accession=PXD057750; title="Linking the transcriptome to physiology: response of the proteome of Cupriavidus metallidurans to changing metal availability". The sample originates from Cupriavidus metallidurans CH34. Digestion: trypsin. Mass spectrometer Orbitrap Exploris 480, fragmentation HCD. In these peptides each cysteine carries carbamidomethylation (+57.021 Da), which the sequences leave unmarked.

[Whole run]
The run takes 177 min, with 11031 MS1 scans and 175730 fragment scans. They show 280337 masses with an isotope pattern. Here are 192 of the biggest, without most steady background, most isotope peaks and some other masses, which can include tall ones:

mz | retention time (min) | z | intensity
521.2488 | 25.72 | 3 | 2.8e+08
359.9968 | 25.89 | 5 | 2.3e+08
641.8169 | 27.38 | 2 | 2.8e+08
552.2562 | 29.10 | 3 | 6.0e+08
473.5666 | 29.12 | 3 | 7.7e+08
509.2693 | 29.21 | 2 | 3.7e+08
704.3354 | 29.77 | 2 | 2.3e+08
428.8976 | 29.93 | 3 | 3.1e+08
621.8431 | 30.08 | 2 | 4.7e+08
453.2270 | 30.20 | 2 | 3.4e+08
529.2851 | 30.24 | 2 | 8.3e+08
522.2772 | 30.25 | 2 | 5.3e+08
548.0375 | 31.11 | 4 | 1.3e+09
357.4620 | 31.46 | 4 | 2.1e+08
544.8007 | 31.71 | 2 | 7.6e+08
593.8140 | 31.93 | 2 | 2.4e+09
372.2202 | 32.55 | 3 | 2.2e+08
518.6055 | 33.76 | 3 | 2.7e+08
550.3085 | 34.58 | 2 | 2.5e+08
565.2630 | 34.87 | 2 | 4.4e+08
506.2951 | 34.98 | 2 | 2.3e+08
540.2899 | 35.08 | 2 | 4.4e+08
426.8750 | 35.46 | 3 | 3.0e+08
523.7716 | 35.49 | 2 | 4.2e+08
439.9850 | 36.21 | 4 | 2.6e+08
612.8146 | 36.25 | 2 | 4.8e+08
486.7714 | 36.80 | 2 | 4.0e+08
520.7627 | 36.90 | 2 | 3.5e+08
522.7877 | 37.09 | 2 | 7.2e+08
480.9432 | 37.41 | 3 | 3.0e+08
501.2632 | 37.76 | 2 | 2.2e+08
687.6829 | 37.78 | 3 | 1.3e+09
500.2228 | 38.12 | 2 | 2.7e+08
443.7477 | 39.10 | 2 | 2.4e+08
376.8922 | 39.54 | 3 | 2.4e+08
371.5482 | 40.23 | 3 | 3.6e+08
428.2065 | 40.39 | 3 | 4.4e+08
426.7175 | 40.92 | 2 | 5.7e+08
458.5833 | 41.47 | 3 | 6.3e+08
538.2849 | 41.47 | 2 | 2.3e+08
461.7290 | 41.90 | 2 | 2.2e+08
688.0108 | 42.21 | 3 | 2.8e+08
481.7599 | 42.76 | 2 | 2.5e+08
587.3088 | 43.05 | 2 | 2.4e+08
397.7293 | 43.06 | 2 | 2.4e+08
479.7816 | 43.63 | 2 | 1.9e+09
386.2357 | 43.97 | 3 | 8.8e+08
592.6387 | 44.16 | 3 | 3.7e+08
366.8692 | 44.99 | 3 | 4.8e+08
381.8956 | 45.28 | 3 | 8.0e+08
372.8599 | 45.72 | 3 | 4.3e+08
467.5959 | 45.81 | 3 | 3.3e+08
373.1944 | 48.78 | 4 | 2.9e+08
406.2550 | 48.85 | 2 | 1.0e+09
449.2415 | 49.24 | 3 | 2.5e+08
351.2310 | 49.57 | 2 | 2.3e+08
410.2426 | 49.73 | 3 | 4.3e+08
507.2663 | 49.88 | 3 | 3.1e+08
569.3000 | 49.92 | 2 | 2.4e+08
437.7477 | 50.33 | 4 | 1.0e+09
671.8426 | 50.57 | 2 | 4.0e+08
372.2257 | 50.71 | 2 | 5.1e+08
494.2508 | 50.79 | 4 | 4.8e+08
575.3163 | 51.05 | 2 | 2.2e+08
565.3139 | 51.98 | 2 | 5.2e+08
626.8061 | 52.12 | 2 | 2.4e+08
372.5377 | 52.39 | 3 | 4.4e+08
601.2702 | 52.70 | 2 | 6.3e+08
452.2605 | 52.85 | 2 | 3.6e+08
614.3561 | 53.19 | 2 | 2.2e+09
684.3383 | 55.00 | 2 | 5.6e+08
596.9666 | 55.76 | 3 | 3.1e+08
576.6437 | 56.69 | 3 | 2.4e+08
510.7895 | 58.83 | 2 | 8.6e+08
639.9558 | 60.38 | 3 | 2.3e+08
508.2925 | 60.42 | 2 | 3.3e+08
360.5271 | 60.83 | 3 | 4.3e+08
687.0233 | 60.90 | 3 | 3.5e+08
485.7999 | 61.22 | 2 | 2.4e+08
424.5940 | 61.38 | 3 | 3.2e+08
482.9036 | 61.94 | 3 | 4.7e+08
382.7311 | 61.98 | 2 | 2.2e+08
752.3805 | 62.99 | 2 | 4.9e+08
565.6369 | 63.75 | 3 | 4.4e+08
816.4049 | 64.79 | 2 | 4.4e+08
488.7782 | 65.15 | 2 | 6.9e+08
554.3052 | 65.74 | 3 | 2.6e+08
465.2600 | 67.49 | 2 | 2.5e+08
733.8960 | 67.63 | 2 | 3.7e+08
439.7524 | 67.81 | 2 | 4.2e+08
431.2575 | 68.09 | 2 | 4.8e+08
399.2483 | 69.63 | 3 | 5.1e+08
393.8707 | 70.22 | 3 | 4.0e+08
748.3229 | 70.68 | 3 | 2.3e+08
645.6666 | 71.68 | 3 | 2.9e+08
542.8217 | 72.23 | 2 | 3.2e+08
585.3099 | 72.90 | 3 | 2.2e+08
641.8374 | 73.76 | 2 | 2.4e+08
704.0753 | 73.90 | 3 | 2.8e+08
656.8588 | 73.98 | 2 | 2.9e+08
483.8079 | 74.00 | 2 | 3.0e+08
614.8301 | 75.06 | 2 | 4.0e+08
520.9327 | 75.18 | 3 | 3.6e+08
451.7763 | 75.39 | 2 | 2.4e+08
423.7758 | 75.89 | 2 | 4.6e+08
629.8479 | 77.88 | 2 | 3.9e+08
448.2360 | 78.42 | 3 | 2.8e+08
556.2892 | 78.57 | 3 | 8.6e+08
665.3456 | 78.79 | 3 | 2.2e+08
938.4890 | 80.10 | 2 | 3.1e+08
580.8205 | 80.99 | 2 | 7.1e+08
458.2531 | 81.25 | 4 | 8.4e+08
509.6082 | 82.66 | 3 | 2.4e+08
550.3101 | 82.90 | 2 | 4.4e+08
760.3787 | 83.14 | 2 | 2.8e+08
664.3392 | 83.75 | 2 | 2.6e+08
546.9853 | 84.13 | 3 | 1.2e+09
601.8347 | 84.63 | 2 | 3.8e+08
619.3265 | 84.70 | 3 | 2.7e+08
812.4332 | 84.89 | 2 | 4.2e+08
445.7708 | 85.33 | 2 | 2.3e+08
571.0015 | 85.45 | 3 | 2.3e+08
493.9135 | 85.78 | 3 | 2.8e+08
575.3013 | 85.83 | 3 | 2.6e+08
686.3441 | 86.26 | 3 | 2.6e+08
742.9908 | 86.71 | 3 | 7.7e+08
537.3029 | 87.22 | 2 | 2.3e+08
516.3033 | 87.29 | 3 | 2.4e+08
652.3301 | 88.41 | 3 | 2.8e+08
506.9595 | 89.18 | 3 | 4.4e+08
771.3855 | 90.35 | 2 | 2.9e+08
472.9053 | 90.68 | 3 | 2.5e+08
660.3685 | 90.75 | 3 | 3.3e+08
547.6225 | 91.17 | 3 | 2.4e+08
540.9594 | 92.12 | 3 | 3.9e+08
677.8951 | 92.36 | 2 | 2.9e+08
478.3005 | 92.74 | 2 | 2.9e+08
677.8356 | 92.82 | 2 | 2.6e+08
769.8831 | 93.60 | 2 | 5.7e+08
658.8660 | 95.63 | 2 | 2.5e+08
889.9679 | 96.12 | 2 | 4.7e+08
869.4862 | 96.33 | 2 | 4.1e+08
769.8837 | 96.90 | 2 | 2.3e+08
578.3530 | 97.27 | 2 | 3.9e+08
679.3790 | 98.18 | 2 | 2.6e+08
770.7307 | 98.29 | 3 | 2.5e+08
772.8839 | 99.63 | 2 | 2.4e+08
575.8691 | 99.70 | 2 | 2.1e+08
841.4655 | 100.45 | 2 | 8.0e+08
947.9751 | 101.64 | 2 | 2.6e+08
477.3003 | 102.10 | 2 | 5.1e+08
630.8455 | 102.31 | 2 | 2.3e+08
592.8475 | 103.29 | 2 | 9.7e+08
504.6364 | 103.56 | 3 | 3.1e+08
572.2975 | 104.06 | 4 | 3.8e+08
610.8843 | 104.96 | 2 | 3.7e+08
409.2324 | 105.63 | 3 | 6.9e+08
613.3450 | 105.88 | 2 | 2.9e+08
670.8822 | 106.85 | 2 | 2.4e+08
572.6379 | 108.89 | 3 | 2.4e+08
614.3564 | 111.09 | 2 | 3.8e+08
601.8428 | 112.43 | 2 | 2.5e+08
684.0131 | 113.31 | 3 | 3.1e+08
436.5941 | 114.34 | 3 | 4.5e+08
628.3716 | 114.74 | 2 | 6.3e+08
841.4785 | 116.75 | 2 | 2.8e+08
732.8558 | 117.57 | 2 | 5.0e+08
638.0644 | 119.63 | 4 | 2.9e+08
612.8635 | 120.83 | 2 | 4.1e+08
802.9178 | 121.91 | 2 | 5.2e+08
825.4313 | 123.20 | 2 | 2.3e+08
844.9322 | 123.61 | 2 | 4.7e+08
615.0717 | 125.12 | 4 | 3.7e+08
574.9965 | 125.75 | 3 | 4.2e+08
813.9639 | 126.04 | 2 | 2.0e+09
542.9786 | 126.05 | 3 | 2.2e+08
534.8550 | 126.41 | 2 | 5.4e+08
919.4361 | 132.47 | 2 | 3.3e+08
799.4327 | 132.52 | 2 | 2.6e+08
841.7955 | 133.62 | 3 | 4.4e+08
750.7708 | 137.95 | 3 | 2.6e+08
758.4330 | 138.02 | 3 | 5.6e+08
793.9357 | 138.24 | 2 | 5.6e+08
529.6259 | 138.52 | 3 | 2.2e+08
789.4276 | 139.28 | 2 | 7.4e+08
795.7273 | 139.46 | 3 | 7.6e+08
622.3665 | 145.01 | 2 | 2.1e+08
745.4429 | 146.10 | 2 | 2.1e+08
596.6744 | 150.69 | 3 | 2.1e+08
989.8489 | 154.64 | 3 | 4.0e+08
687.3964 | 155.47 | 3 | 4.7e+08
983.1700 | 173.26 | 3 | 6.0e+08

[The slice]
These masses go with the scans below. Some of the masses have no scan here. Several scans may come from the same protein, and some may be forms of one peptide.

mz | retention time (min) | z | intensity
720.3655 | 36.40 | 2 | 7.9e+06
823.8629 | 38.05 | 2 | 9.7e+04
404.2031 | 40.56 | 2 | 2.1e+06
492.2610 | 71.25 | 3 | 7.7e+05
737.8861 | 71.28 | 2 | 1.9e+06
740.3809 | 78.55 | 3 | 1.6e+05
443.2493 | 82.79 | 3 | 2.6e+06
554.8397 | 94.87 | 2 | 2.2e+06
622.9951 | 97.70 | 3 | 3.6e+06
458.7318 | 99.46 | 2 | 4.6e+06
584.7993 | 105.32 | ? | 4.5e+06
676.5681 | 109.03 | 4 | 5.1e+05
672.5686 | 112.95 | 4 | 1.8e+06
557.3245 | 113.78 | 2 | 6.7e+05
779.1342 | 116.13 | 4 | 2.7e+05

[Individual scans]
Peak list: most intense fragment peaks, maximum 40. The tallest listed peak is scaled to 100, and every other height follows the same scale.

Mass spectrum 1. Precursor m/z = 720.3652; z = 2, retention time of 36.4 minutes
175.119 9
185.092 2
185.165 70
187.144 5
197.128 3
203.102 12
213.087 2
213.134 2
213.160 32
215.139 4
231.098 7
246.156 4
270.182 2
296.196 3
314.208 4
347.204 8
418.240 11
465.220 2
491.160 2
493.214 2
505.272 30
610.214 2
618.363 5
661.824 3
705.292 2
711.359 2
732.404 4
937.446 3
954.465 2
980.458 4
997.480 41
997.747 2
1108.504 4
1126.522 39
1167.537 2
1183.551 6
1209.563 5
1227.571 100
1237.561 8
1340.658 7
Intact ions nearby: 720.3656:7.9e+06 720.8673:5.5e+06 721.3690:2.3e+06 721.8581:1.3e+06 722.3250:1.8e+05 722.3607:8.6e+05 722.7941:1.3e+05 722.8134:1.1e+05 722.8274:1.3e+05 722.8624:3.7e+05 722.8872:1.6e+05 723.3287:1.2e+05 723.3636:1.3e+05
First choice: no confident match

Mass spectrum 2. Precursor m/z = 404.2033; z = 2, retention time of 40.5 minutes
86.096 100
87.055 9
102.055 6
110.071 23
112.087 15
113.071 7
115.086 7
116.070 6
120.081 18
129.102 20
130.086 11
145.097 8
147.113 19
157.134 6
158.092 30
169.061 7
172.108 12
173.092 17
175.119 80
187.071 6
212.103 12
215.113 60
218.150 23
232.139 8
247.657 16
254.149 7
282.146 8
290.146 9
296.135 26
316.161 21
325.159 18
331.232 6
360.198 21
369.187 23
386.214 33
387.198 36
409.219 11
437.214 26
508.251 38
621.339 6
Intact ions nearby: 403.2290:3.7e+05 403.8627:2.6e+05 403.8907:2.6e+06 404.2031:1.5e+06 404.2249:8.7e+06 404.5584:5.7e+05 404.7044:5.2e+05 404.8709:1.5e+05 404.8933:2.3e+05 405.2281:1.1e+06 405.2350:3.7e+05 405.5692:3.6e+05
First choice: EGLAFDR
Chance of being right: 0.99
From: Cyanophycin synthetase (cphA1, Q1LQI7)
Interpreted peaks:
86.096 100 imm. L/I
87.055 9 ?
102.055 6 a1
110.071 23 ?
112.087 15 imm. R-NH3
113.071 7 ?
115.086 7 ?
116.070 6 ?
120.081 18 imm. F
129.102 20 ?
130.086 11 ?
145.097 8 ?
147.113 19 ?
157.134 6 ?
158.092 30 y1-NH3
169.061 7 b2-H2O
172.108 12 ?
173.092 17 ?
175.119 80 y1
187.071 6 b2
212.103 12 ?
215.113 60 ?
218.150 23 ?
232.139 8 ?
247.657 16 ?
254.149 7 ?
282.146 8 b3-H2O
290.146 9 y2
296.135 26 ?
316.161 21 ?
325.159 18 ?
331.232 6 ?
360.198 21 ?
369.187 23 ?
386.214 33 ?
387.198 36 ?
409.219 11 ?
437.214 26 y3
508.251 38 y4
621.339 6 y5

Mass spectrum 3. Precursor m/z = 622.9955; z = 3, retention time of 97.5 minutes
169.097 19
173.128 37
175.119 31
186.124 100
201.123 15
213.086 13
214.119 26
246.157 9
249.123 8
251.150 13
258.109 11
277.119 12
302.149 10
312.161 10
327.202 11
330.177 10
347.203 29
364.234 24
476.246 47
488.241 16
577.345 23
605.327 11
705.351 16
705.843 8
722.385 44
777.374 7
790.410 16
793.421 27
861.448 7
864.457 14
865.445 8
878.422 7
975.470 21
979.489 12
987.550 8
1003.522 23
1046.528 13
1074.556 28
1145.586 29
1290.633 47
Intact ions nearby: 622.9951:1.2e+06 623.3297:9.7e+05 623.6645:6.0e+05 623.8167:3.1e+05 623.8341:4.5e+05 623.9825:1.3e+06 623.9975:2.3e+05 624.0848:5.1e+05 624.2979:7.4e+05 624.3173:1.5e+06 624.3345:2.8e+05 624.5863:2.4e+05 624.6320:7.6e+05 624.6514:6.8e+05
First choice: NVLLHPDVDAAVFETAR
Chance of being right: 0.99
From: Cyanophycin synthetase (cphA1, Q1LQI7)
Interpreted peaks:
169.097 19 ?
173.128 37 ?
175.119 31 y1
186.124 100 a2
201.123 15 ?
213.086 13 internal PD
214.119 26 b2
246.157 9 y2
249.123 8 internal FE-CO
251.150 13 internal LH
258.109 11 internal DAA
277.119 12 internal FE
302.149 10 ?
312.161 10 y5²⁺
327.202 11 b3
330.177 10 y3-NH3
347.203 29 y3
364.234 24 internal LLH
476.246 47 y4
488.241 16 ?
577.345 23 b5
605.327 11 ?
705.351 16 y6-NH3
705.843 8 y13-NH3²⁺
722.385 44 y6
777.374 7 ?
790.410 16 ?
793.421 27 y7
861.448 7 ?
864.457 14 y8
865.445 8 ?
878.422 7 ?
975.470 21 ?
979.489 12 y9
987.550 8 ?
1003.522 23 b9
1046.528 13 ?
1074.556 28 b10
1145.586 29 b11
1290.633 47 y12

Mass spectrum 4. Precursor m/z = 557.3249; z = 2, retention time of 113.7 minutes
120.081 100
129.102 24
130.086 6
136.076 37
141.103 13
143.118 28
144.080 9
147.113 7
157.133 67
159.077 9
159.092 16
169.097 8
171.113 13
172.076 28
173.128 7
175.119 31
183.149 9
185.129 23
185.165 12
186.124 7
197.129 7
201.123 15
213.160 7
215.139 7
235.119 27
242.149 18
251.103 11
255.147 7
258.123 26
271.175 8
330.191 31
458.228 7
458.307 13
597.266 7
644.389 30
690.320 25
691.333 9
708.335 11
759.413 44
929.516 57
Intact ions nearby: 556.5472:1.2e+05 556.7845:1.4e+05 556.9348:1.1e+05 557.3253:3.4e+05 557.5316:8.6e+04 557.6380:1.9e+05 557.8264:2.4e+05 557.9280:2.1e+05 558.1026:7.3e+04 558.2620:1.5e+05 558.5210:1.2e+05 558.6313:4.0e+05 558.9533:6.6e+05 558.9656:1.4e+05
First choice: ALGIDWAVIR
Chance of being right: 0.99
From: Cyanophycin synthetase (cphA1, Q1LQI7)
Interpreted peaks:
120.081 100 ?
129.102 24 ?
130.086 6 ?
136.076 37 ?
141.103 13 ?
143.118 28 ?
144.080 9 ?
147.113 7 ?
157.133 67 a2
159.077 9 ?
159.092 16 imm. W
169.097 8 ?
171.113 13 ?
172.076 28 ?
173.128 7 ?
175.119 31 y1
183.149 9 ?
185.129 23 b2
185.165 12 ?
186.124 7 ?
197.129 7 ?
201.123 15 ?
213.160 7 ?
215.139 7 ?
235.119 27 ?
242.149 18 b3
251.103 11 ?
255.147 7 ?
258.123 26 ?
271.175 8 y2-NH3
330.191 31 ?
458.228 7 ?
458.307 13 y4
597.266 7 ?
644.389 30 y5
690.320 25 ?
691.333 9 ?
708.335 11 ?
759.413 44 y6
929.516 57 y8

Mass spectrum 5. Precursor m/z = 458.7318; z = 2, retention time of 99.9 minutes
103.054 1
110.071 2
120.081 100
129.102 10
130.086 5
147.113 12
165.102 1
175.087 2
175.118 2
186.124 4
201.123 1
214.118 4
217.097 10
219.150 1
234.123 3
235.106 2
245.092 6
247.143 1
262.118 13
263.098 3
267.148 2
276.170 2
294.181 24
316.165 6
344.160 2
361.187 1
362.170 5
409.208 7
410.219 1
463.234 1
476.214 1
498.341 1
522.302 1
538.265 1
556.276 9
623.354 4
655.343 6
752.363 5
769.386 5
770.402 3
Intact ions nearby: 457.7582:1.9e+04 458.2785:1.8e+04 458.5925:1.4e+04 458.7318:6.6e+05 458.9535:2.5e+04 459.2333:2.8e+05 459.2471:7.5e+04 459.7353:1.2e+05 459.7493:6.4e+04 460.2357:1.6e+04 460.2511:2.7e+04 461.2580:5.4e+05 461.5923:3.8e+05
First choice: FNVFDFK
Chance of being right: 0.99
From: Cyanophycin synthetase (cphA1, Q1LQI7)
Interpreted peaks:
103.054 1 ?
110.071 2 ?
120.081 100 imm. F
129.102 10 y1-H2O
130.086 5 y1-NH3
147.113 12 y1
165.102 1 ?
175.087 2 ?
175.118 2 ?
186.124 4 internal NV-CO
201.123 1 ?
214.118 4 internal NV
217.097 10 ?
219.150 1 internal VF-CO
234.123 3 a2
235.106 2 ?
245.092 6 b2-NH3
247.143 1 internal VF
262.118 13 b2
263.098 3 ?
267.148 2 ?
276.170 2 y2-H2O
294.181 24 y2
316.165 6 ?
344.160 2 b3-NH3
361.187 1 b3
362.170 5 internal VFD
409.208 7 y3
410.219 1 ?
463.234 1 ?
476.214 1 internal NVFD
498.341 1 ?
522.302 1 ?
538.265 1 y4-H2O
556.276 9 y4
623.354 4 ?
655.343 6 y5
752.363 5 y6-NH3
769.386 5 y6
770.402 3 ?

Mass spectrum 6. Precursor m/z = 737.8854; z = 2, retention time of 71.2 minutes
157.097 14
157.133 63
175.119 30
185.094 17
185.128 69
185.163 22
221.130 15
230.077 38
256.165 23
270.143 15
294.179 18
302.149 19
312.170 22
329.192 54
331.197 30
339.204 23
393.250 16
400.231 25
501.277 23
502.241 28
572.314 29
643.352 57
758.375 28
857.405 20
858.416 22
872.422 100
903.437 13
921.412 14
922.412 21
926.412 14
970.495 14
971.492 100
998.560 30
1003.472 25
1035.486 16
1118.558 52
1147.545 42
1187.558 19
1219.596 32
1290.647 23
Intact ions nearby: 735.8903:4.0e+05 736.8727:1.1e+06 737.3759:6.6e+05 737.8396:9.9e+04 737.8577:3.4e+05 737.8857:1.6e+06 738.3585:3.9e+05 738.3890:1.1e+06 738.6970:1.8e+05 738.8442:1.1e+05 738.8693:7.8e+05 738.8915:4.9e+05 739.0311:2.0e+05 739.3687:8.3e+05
First choice: ALATFVNDAATAPGR
Chance of being right: 0.99
From: Cyanophycin synthetase (cphA1, Q1LQI7)
Interpreted peaks:
157.097 14 ?
157.133 63 a2
175.119 30 y1
185.094 17 ?
185.128 69 b2
185.163 22 ?
221.130 15 ?
230.077 38 internal ND
256.165 23 b3
270.143 15 internal TAP
294.179 18 ?
302.149 19 ?
312.170 22 y3-NH3
329.192 54 y3
331.197 30 ?
339.204 23 b4-H2O
393.250 16 ?
400.231 25 y4
501.277 23 y5
502.241 28 ?
572.314 29 y6
643.352 57 y7
758.375 28 y8
857.405 20 ?
858.416 22 ?
872.422 100 y9
903.437 13 ?
921.412 14 ?
922.412 21 ?
926.412 14 ?
970.495 14 ?
971.492 100 y10
998.560 30 ?
1003.472 25 ?
1035.486 16 ?
1118.558 52 y11
1147.545 42 ?
1187.558 19 ?
1219.596 32 y12
1290.647 23 y13

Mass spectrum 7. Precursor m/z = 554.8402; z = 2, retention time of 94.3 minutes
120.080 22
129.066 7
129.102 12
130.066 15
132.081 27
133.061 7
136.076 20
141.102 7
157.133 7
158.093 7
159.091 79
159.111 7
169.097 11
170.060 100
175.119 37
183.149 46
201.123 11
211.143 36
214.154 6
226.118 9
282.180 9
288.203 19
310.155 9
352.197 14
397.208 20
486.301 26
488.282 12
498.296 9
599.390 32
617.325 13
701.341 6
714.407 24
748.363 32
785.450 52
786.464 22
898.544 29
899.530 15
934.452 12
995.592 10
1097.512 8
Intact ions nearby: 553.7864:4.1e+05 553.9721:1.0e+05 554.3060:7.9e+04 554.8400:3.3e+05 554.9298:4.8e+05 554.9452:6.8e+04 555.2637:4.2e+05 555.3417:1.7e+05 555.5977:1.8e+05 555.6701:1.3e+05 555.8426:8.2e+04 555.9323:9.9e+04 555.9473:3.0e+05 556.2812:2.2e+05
First choice: IPLADIPLTR
Chance of being right: 0.99
From: Cyanophycin synthetase (cphA1, Q1LQI7)
Interpreted peaks:
120.080 22 ?
129.066 7 ?
129.102 12 ?
130.066 15 ?
132.081 27 ?
133.061 7 ?
136.076 20 ?
141.102 7 ?
157.133 7 ?
158.093 7 y1-NH3
159.091 79 ?
159.111 7 ?
169.097 11 ?
170.060 100 ?
175.119 37 y1
183.149 46 a2
201.123 11 ?
211.143 36 b2
214.154 6 ?
226.118 9 ?
282.180 9 internal PLA
288.203 19 ?
310.155 9 ?
352.197 14 ?
397.208 20 internal PLAD
486.301 26 y4
488.282 12 ?
498.296 9 y9²⁺
599.390 32 y5
617.325 13 ?
701.341 6 ?
714.407 24 y6
748.363 32 ?
785.450 52 y7
786.464 22 ?
898.544 29 y8
899.530 15 ?
934.452 12 ?
995.592 10 y9
1097.512 8 ?

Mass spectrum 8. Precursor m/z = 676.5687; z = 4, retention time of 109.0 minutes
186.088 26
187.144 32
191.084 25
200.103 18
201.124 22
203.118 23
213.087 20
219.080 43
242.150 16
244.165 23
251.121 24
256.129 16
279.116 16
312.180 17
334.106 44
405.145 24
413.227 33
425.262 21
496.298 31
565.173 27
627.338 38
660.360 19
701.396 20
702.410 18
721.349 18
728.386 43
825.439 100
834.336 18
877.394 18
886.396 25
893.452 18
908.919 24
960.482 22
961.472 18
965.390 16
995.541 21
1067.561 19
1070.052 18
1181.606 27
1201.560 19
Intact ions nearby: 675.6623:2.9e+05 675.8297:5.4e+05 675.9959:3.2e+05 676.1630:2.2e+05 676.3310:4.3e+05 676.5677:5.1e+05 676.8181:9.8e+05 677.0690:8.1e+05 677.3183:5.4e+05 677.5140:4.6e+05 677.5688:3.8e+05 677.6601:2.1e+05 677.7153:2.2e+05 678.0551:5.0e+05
First choice: M[+15.9949]ADACPGTVTFFAHDAGLPTMALHR
Chance of being right: 0.99
From: Cyanophycin synthetase (cphA1, Q1LQI7)
Interpreted peaks:
186.088 26 ?
187.144 32 ?
191.084 25 a2
200.103 18 ?
201.124 22 internal TV
203.118 23 ?
213.087 20 ?
219.080 43 b2
242.150 16 internal AGL
244.165 23 ?
251.121 24 ?
256.129 16 internal PGT
279.116 16 ?
312.180 17 y2
334.106 44 b3
405.145 24 b4
413.227 33 y7²⁺
425.262 21 y3
496.298 31 y4
565.173 27 b5
627.338 38 y5
660.360 19 ?
701.396 20 ?
702.410 18 ?
721.349 18 ?
728.386 43 y6
825.439 100 y7
834.336 18 ?
877.394 18 ?
886.396 25 ?
893.452 18 ?
908.919 24 ?
960.482 22 ?
961.472 18 ?
965.390 16 ?
995.541 21 y9
1067.561 19 ?
1070.052 18 y20²⁺
1181.606 27 y11
1201.560 19 ?

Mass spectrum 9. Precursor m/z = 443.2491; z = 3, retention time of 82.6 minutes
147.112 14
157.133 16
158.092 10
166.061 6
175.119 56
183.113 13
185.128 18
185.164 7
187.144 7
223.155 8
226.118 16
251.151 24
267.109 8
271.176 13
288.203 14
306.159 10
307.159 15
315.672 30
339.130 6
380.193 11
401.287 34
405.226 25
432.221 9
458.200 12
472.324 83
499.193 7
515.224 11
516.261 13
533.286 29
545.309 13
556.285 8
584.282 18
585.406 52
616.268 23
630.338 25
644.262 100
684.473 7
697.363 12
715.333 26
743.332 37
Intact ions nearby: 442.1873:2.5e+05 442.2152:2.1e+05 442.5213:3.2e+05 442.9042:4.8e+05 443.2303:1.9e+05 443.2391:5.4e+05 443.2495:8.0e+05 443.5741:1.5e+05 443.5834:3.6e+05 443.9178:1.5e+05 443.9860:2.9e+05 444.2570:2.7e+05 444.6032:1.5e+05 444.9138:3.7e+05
First choice: GREDGEVLALLR
Chance of being right: 0.99
From: Cyanophycin synthetase (cphA1, Q1LQI7)
Interpreted peaks:
147.112 14 ?
157.133 16 internal LA-CO
158.092 10 y1-NH3
166.061 6 ?
175.119 56 y1
183.113 13 ?
185.128 18 internal LA
185.164 7 ?
187.144 7 ?
223.155 8 ?
226.118 16 ?
251.151 24 ?
267.109 8 ?
271.176 13 y2-NH3
288.203 14 y2
306.159 10 ?
307.159 15 ?
315.672 30 ?
339.130 6 ?
380.193 11 ?
401.287 34 y3
405.226 25 ?
432.221 9 ?
458.200 12 b4
472.324 83 y4
499.193 7 ?
515.224 11 b5
516.261 13 ?
533.286 29 ?
545.309 13 ?
556.285 8 ?
584.282 18 ?
585.406 52 y5
616.268 23 a6
630.338 25 ?
644.262 100 b6
684.473 7 y6
697.363 12 ?
715.333 26 a7
743.332 37 b7

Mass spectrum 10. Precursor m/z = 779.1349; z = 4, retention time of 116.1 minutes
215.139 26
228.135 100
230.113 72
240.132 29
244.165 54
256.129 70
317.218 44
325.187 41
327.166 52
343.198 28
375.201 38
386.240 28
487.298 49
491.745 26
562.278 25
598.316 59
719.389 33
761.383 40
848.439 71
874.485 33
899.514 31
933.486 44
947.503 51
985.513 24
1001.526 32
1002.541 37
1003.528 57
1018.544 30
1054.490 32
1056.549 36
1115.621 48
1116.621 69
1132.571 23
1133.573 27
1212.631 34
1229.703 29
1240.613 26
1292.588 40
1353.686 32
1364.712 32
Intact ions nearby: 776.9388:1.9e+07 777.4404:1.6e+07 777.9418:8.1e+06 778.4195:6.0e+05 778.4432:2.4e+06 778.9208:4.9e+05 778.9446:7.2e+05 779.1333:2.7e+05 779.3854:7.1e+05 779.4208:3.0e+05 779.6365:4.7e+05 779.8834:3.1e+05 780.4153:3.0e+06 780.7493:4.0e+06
First choice: GATLIADYGHNPDAIQALCNAVETMPSKR
Chance of being right: 0.90
From: Cyanophycin synthetase (cphA1, Q1LQI7)
Interpreted peaks:
215.139 26 ?
228.135 100 ?
230.113 72 b3
240.132 29 ?
244.165 54 ?
256.129 70 ?
317.218 44 ?
325.187 41 b4-H2O
327.166 52 ?
343.198 28 b4
375.201 38 ?
386.240 28 ?
487.298 49 y4
491.745 26 ?
562.278 25 ?
598.316 59 ?
719.389 33 y6
761.383 40 ?
848.439 71 y7
874.485 33 ?
899.514 31 ?
933.486 44 ?
947.503 51 y8
985.513 24 ?
1001.526 32 y9-NH3
1002.541 37 ?
1003.528 57 ?
1018.544 30 y9
1054.490 32 ?
1056.549 36 ?
1115.621 48 ?
1116.621 69 ?
1132.571 23 y10
1133.573 27 y10 M+1
1212.631 34 ?
1229.703 29 ?
1240.613 26 ?
1292.588 40 y11
1353.686 32 ?
1364.712 32 ?

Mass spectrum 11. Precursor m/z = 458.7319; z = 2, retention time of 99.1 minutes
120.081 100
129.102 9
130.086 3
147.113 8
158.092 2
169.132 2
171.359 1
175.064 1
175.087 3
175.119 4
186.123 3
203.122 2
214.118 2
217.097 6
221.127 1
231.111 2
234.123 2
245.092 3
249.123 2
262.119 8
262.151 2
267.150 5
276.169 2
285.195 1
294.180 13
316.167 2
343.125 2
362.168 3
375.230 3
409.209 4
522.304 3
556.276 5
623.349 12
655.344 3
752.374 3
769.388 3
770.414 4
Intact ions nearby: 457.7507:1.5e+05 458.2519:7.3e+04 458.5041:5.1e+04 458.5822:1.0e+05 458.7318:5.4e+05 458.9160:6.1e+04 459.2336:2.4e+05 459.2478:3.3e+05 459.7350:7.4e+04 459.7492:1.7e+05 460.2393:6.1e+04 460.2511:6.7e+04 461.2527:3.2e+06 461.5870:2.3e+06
Same precursor as scan 5. The peaks in common include scan 5's b2, y1, y2, y3, y4, y5 and y6.
First choice: FNVFDFK
Chance of being right: 0.99
From: Cyanophycin synthetase (cphA1, Q1LQI7)
Interpreted peaks:
120.081 100 imm. F
129.102 9 y1-H2O
130.086 3 y1-NH3
147.113 8 y1
158.092 2 ?
169.132 2 ?
171.359 1 ?
175.064 1 ?
175.087 3 ?
175.119 4 ?
186.123 3 internal NV-CO
203.122 2 ?
214.118 2 internal NV
217.097 6 ?
221.127 1 ?
231.111 2 ?
234.123 2 a2
245.092 3 b2-NH3
249.123 2 ?
262.119 8 b2
262.151 2 ?
267.150 5 ?
276.169 2 y2-H2O
285.195 1 ?
294.180 13 y2
316.167 2 ?
343.125 2 ?
362.168 3 internal VFD
375.230 3 ?
409.209 4 y3
522.304 3 ?
556.276 5 y4
623.349 12 ?
655.344 3 y5
752.374 3 ?
769.388 3 y6
770.414 4 ?

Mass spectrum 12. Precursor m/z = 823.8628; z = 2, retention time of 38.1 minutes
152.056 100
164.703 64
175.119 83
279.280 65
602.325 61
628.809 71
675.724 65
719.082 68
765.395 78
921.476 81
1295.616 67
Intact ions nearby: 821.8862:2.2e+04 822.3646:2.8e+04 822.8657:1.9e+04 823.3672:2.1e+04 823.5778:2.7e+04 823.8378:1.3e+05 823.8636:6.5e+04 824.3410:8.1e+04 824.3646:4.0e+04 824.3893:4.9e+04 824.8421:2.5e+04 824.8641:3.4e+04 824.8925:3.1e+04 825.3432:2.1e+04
First choice: M[+15.9949]GM[+15.9949]TGTDGVYIQGER
Chance of being right: 0.90
From: Cyanophycin synthetase (cphA1, Q1LQI7)
Interpreted peaks:
152.056 100 ?
164.703 64 ?
175.119 83 y1
279.280 65 ?
602.325 61 y5
628.809 71 ?
675.724 65 ?
719.082 68 ?
765.395 78 y6
921.476 81 y8
1295.616 67 y12

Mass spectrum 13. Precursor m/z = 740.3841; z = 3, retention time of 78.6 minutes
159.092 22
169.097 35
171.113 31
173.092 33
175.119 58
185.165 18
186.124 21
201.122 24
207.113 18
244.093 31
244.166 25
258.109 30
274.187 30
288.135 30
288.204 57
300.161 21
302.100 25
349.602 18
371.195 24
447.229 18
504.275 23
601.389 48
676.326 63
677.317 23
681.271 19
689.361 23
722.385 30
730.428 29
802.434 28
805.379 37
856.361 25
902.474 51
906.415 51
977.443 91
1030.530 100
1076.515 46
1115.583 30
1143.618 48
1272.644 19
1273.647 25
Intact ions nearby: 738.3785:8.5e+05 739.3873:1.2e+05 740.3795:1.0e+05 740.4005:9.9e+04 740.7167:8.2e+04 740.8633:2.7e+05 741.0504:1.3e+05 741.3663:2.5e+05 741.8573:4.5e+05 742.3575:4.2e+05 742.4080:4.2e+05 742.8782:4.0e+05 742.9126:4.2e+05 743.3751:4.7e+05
First choice: RVVFVEGDQIVATEGDTEVR
Chance of being right: 0.99
From: Cyanophycin synthetase (cphA1, Q1LQI7)
Interpreted peaks:
159.092 22 ?
169.097 35 ?
171.113 31 internal VA
173.092 33 internal AT
175.119 58 y1
185.165 18 ?
186.124 21 ?
201.122 24 ?
207.113 18 ?
244.093 31 internal DQ
244.166 25 ?
258.109 30 ?
274.187 30 y2
288.135 30 ?
288.204 57 ?
300.161 21 ?
302.100 25 internal EGD
349.602 18 ?
371.195 24 ?
447.229 18 ?
504.275 23 y4
601.389 48 b5
676.326 63 y6
677.317 23 ?
681.271 19 ?
689.361 23 ?
722.385 30 ?
730.428 29 b6
802.434 28 ?
805.379 37 y7
856.361 25 ?
902.474 51 b8
906.415 51 y8
977.443 91 y9
1030.530 100 b9
1076.515 46 y10
1115.583 30 ?
1143.618 48 b10
1272.644 19 ?
1273.647 25 ?

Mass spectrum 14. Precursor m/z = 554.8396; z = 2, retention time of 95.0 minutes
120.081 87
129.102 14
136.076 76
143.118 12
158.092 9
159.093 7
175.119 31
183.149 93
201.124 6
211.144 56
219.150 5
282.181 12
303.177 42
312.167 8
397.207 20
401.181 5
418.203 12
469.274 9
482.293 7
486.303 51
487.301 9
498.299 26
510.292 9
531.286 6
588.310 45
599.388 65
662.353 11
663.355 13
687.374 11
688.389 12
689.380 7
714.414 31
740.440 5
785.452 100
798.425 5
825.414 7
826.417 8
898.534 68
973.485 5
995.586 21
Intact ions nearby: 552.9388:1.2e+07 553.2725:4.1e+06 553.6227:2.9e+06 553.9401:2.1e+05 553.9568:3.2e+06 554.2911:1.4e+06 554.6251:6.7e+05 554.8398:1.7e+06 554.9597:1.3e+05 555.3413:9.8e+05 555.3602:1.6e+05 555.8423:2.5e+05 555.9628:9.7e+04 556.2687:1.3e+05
Same precursor as scan 7. Recurring here: that scan's y1, y4, y5, y6, y7, y8, y9 and y9²⁺.
First choice: IPLADIPLTR
Chance of being right: 0.99
From: Cyanophycin synthetase (cphA1, Q1LQI7)
Interpreted peaks:
120.081 87 ?
129.102 14 ?
136.076 76 ?
143.118 12 ?
158.092 9 y1-NH3
159.093 7 ?
175.119 31 y1
183.149 93 a2
201.124 6 ?
211.144 56 b2
219.150 5 ?
282.181 12 internal PLA
303.177 42 ?
312.167 8 ?
397.207 20 internal PLAD
401.181 5 ?
418.203 12 ?
469.274 9 y4-NH3
482.293 7 ?
486.303 51 y4
487.301 9 ?
498.299 26 y9²⁺
510.292 9 b5
531.286 6 ?
588.310 45 ?
599.388 65 y5
662.353 11 ?
663.355 13 ?
687.374 11 ?
688.389 12 ?
689.380 7 ?
714.414 31 y6
740.440 5 ?
785.452 100 y7
798.425 5 ?
825.414 7 ?
826.417 8 ?
898.534 68 y8
973.485 5 ?
995.586 21 y9
Looks chimeric with: KEGALYYFVGIDGAR/3 at m/z 553.62, with y3 303.177, y4 418.203, y5 531.286, y6 588.310, b6 662.353, y7 687.374, b7 825.414

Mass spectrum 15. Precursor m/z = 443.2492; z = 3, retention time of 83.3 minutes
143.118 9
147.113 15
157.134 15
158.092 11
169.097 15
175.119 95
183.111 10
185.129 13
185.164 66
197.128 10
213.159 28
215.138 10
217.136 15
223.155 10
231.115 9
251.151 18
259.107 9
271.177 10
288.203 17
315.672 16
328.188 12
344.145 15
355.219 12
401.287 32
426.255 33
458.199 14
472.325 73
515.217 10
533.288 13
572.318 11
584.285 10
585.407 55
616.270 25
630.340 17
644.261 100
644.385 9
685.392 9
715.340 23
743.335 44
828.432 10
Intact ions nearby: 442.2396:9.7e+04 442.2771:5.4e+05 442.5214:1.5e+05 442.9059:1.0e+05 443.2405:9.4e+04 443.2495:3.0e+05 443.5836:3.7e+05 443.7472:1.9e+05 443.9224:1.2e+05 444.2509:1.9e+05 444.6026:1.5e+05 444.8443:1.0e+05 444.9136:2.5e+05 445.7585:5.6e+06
Same precursor as scan 9. The peaks in common include scan 9's b5, b6, b7, y1, y2, y3, y4 and y5.
First choice: GREDGEVLALLR
Chance of being right: 0.99
From: Cyanophycin synthetase (cphA1, Q1LQI7)
Interpreted peaks:
143.118 9 ?
147.113 15 ?
157.134 15 internal LA-CO
158.092 11 y1-NH3
169.097 15 ?
175.119 95 y1
183.111 10 ?
185.129 13 internal LA
185.164 66 internal VL-CO
197.128 10 ?
213.159 28 internal VL
215.138 10 ?
217.136 15 ?
223.155 10 ?
231.115 9 ?
251.151 18 ?
259.107 9 ?
271.177 10 y2-NH3
288.203 17 y2
315.672 16 ?
328.188 12 ?
344.145 15 ?
355.219 12 ?
401.287 32 y3
426.255 33 ?
458.199 14 b4
472.325 73 y4
515.217 10 b5
533.288 13 ?
572.318 11 ?
584.285 10 ?
585.407 55 y5
616.270 25 a6
630.340 17 ?
644.261 100 b6
644.385 9 ?
685.392 9 ?
715.340 23 a7
743.335 44 b7
828.432 10 ?

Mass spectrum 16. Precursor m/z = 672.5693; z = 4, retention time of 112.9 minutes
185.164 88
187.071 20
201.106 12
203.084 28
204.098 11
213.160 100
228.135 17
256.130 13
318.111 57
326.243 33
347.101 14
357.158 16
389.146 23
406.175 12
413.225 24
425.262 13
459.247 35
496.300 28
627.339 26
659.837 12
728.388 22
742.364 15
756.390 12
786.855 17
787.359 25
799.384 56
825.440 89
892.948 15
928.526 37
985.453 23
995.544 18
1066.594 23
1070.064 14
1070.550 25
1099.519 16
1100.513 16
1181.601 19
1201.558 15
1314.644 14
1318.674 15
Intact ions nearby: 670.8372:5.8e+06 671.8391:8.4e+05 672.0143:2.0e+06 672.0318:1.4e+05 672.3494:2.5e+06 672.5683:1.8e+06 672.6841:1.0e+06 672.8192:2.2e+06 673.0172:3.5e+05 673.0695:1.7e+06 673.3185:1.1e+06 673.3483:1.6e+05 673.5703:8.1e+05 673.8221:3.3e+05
Relative to scan 8, this peptide measures about 16.00 Da lighter. The peaks in common include scan 8's y3, y4, y5, y6, y7, y7²⁺, y9 and y11. Moved by the same mass: that scan's b2 to 203.084, b3 to 318.111, b4 to 389.146.
First choice: MADACPGTVTFFAHDAGLPTMALHR
Chance of being right: 0.99
From: Cyanophycin synthetase (cphA1, Q1LQI7)
Interpreted peaks:
185.164 88 ?
187.071 20 ?
201.106 12 ?
203.084 28 b2
204.098 11 ?
213.160 100 ?
228.135 17 ?
256.130 13 internal PGT
318.111 57 b3
326.243 33 ?
347.101 14 internal DAC
357.158 16 ?
389.146 23 b4
406.175 12 ?
413.225 24 y7²⁺
425.262 13 y3
459.247 35 ?
496.300 28 y4
627.339 26 y5
659.837 12 y12²⁺
728.388 22 y6
742.364 15 ?
756.390 12 ?
786.855 17 ?
787.359 25 ?
799.384 56 ?
825.440 89 y7
892.948 15 y16²⁺
928.526 37 ?
985.453 23 ?
995.544 18 y9
1066.594 23 y10
1070.064 14 ?
1070.550 25 ?
1099.519 16 ?
1100.513 16 ?
1181.601 19 y11
1201.558 15 ?
1314.644 14 ?
1318.674 15 y12
Looks chimeric with: VLLVQGTGFNWGAPDHFR/3 at m/z 672.01, with b2 213.160, b3 326.243, y3 459.247, y6 742.364, y7 799.384

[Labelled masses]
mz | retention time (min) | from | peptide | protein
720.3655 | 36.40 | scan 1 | unknown | -
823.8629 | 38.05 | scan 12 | M[+15.9949]GM[+15.9949]TGTDGVYIQGER | cphA1
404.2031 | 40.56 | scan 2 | EGLAFDR | cphA1
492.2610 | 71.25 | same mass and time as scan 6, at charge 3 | ALATFVNDAATAPGR | cphA1
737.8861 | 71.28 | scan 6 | ALATFVNDAATAPGR | cphA1
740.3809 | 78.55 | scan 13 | RVVFVEGDQIVATEGDTEVR | cphA1
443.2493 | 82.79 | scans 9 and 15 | GREDGEVLALLR | cphA1
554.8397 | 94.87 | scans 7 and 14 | IPLADIPLTR | cphA1
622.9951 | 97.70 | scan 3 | NVLLHPDVDAAVFETAR | cphA1
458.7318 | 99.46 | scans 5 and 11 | FNVFDFK | cphA1
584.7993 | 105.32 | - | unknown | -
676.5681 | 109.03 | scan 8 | M[+15.9949]ADACPGTVTFFAHDAGLPTMALHR | cphA1
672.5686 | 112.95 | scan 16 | MADACPGTVTFFAHDAGLPTMALHR | cphA1
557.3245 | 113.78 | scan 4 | ALGIDWAVIR | cphA1
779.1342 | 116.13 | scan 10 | GATLIADYGHNPDAIQALCNAVETMPSKR | cphA1

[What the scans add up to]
- Scans 2, 3, 4, 5, 6, 7, 8, 9, 10, 11, 12, 13, 14, 15 and 16: 11 peptides of Cyanophycin synthetase (cphA1, Q1LQI7). These scans cover residues 499-513, 527-543, 549-555, 610-634, 639-668, 688-697, 699-749 and 789-800 of its 856 residues.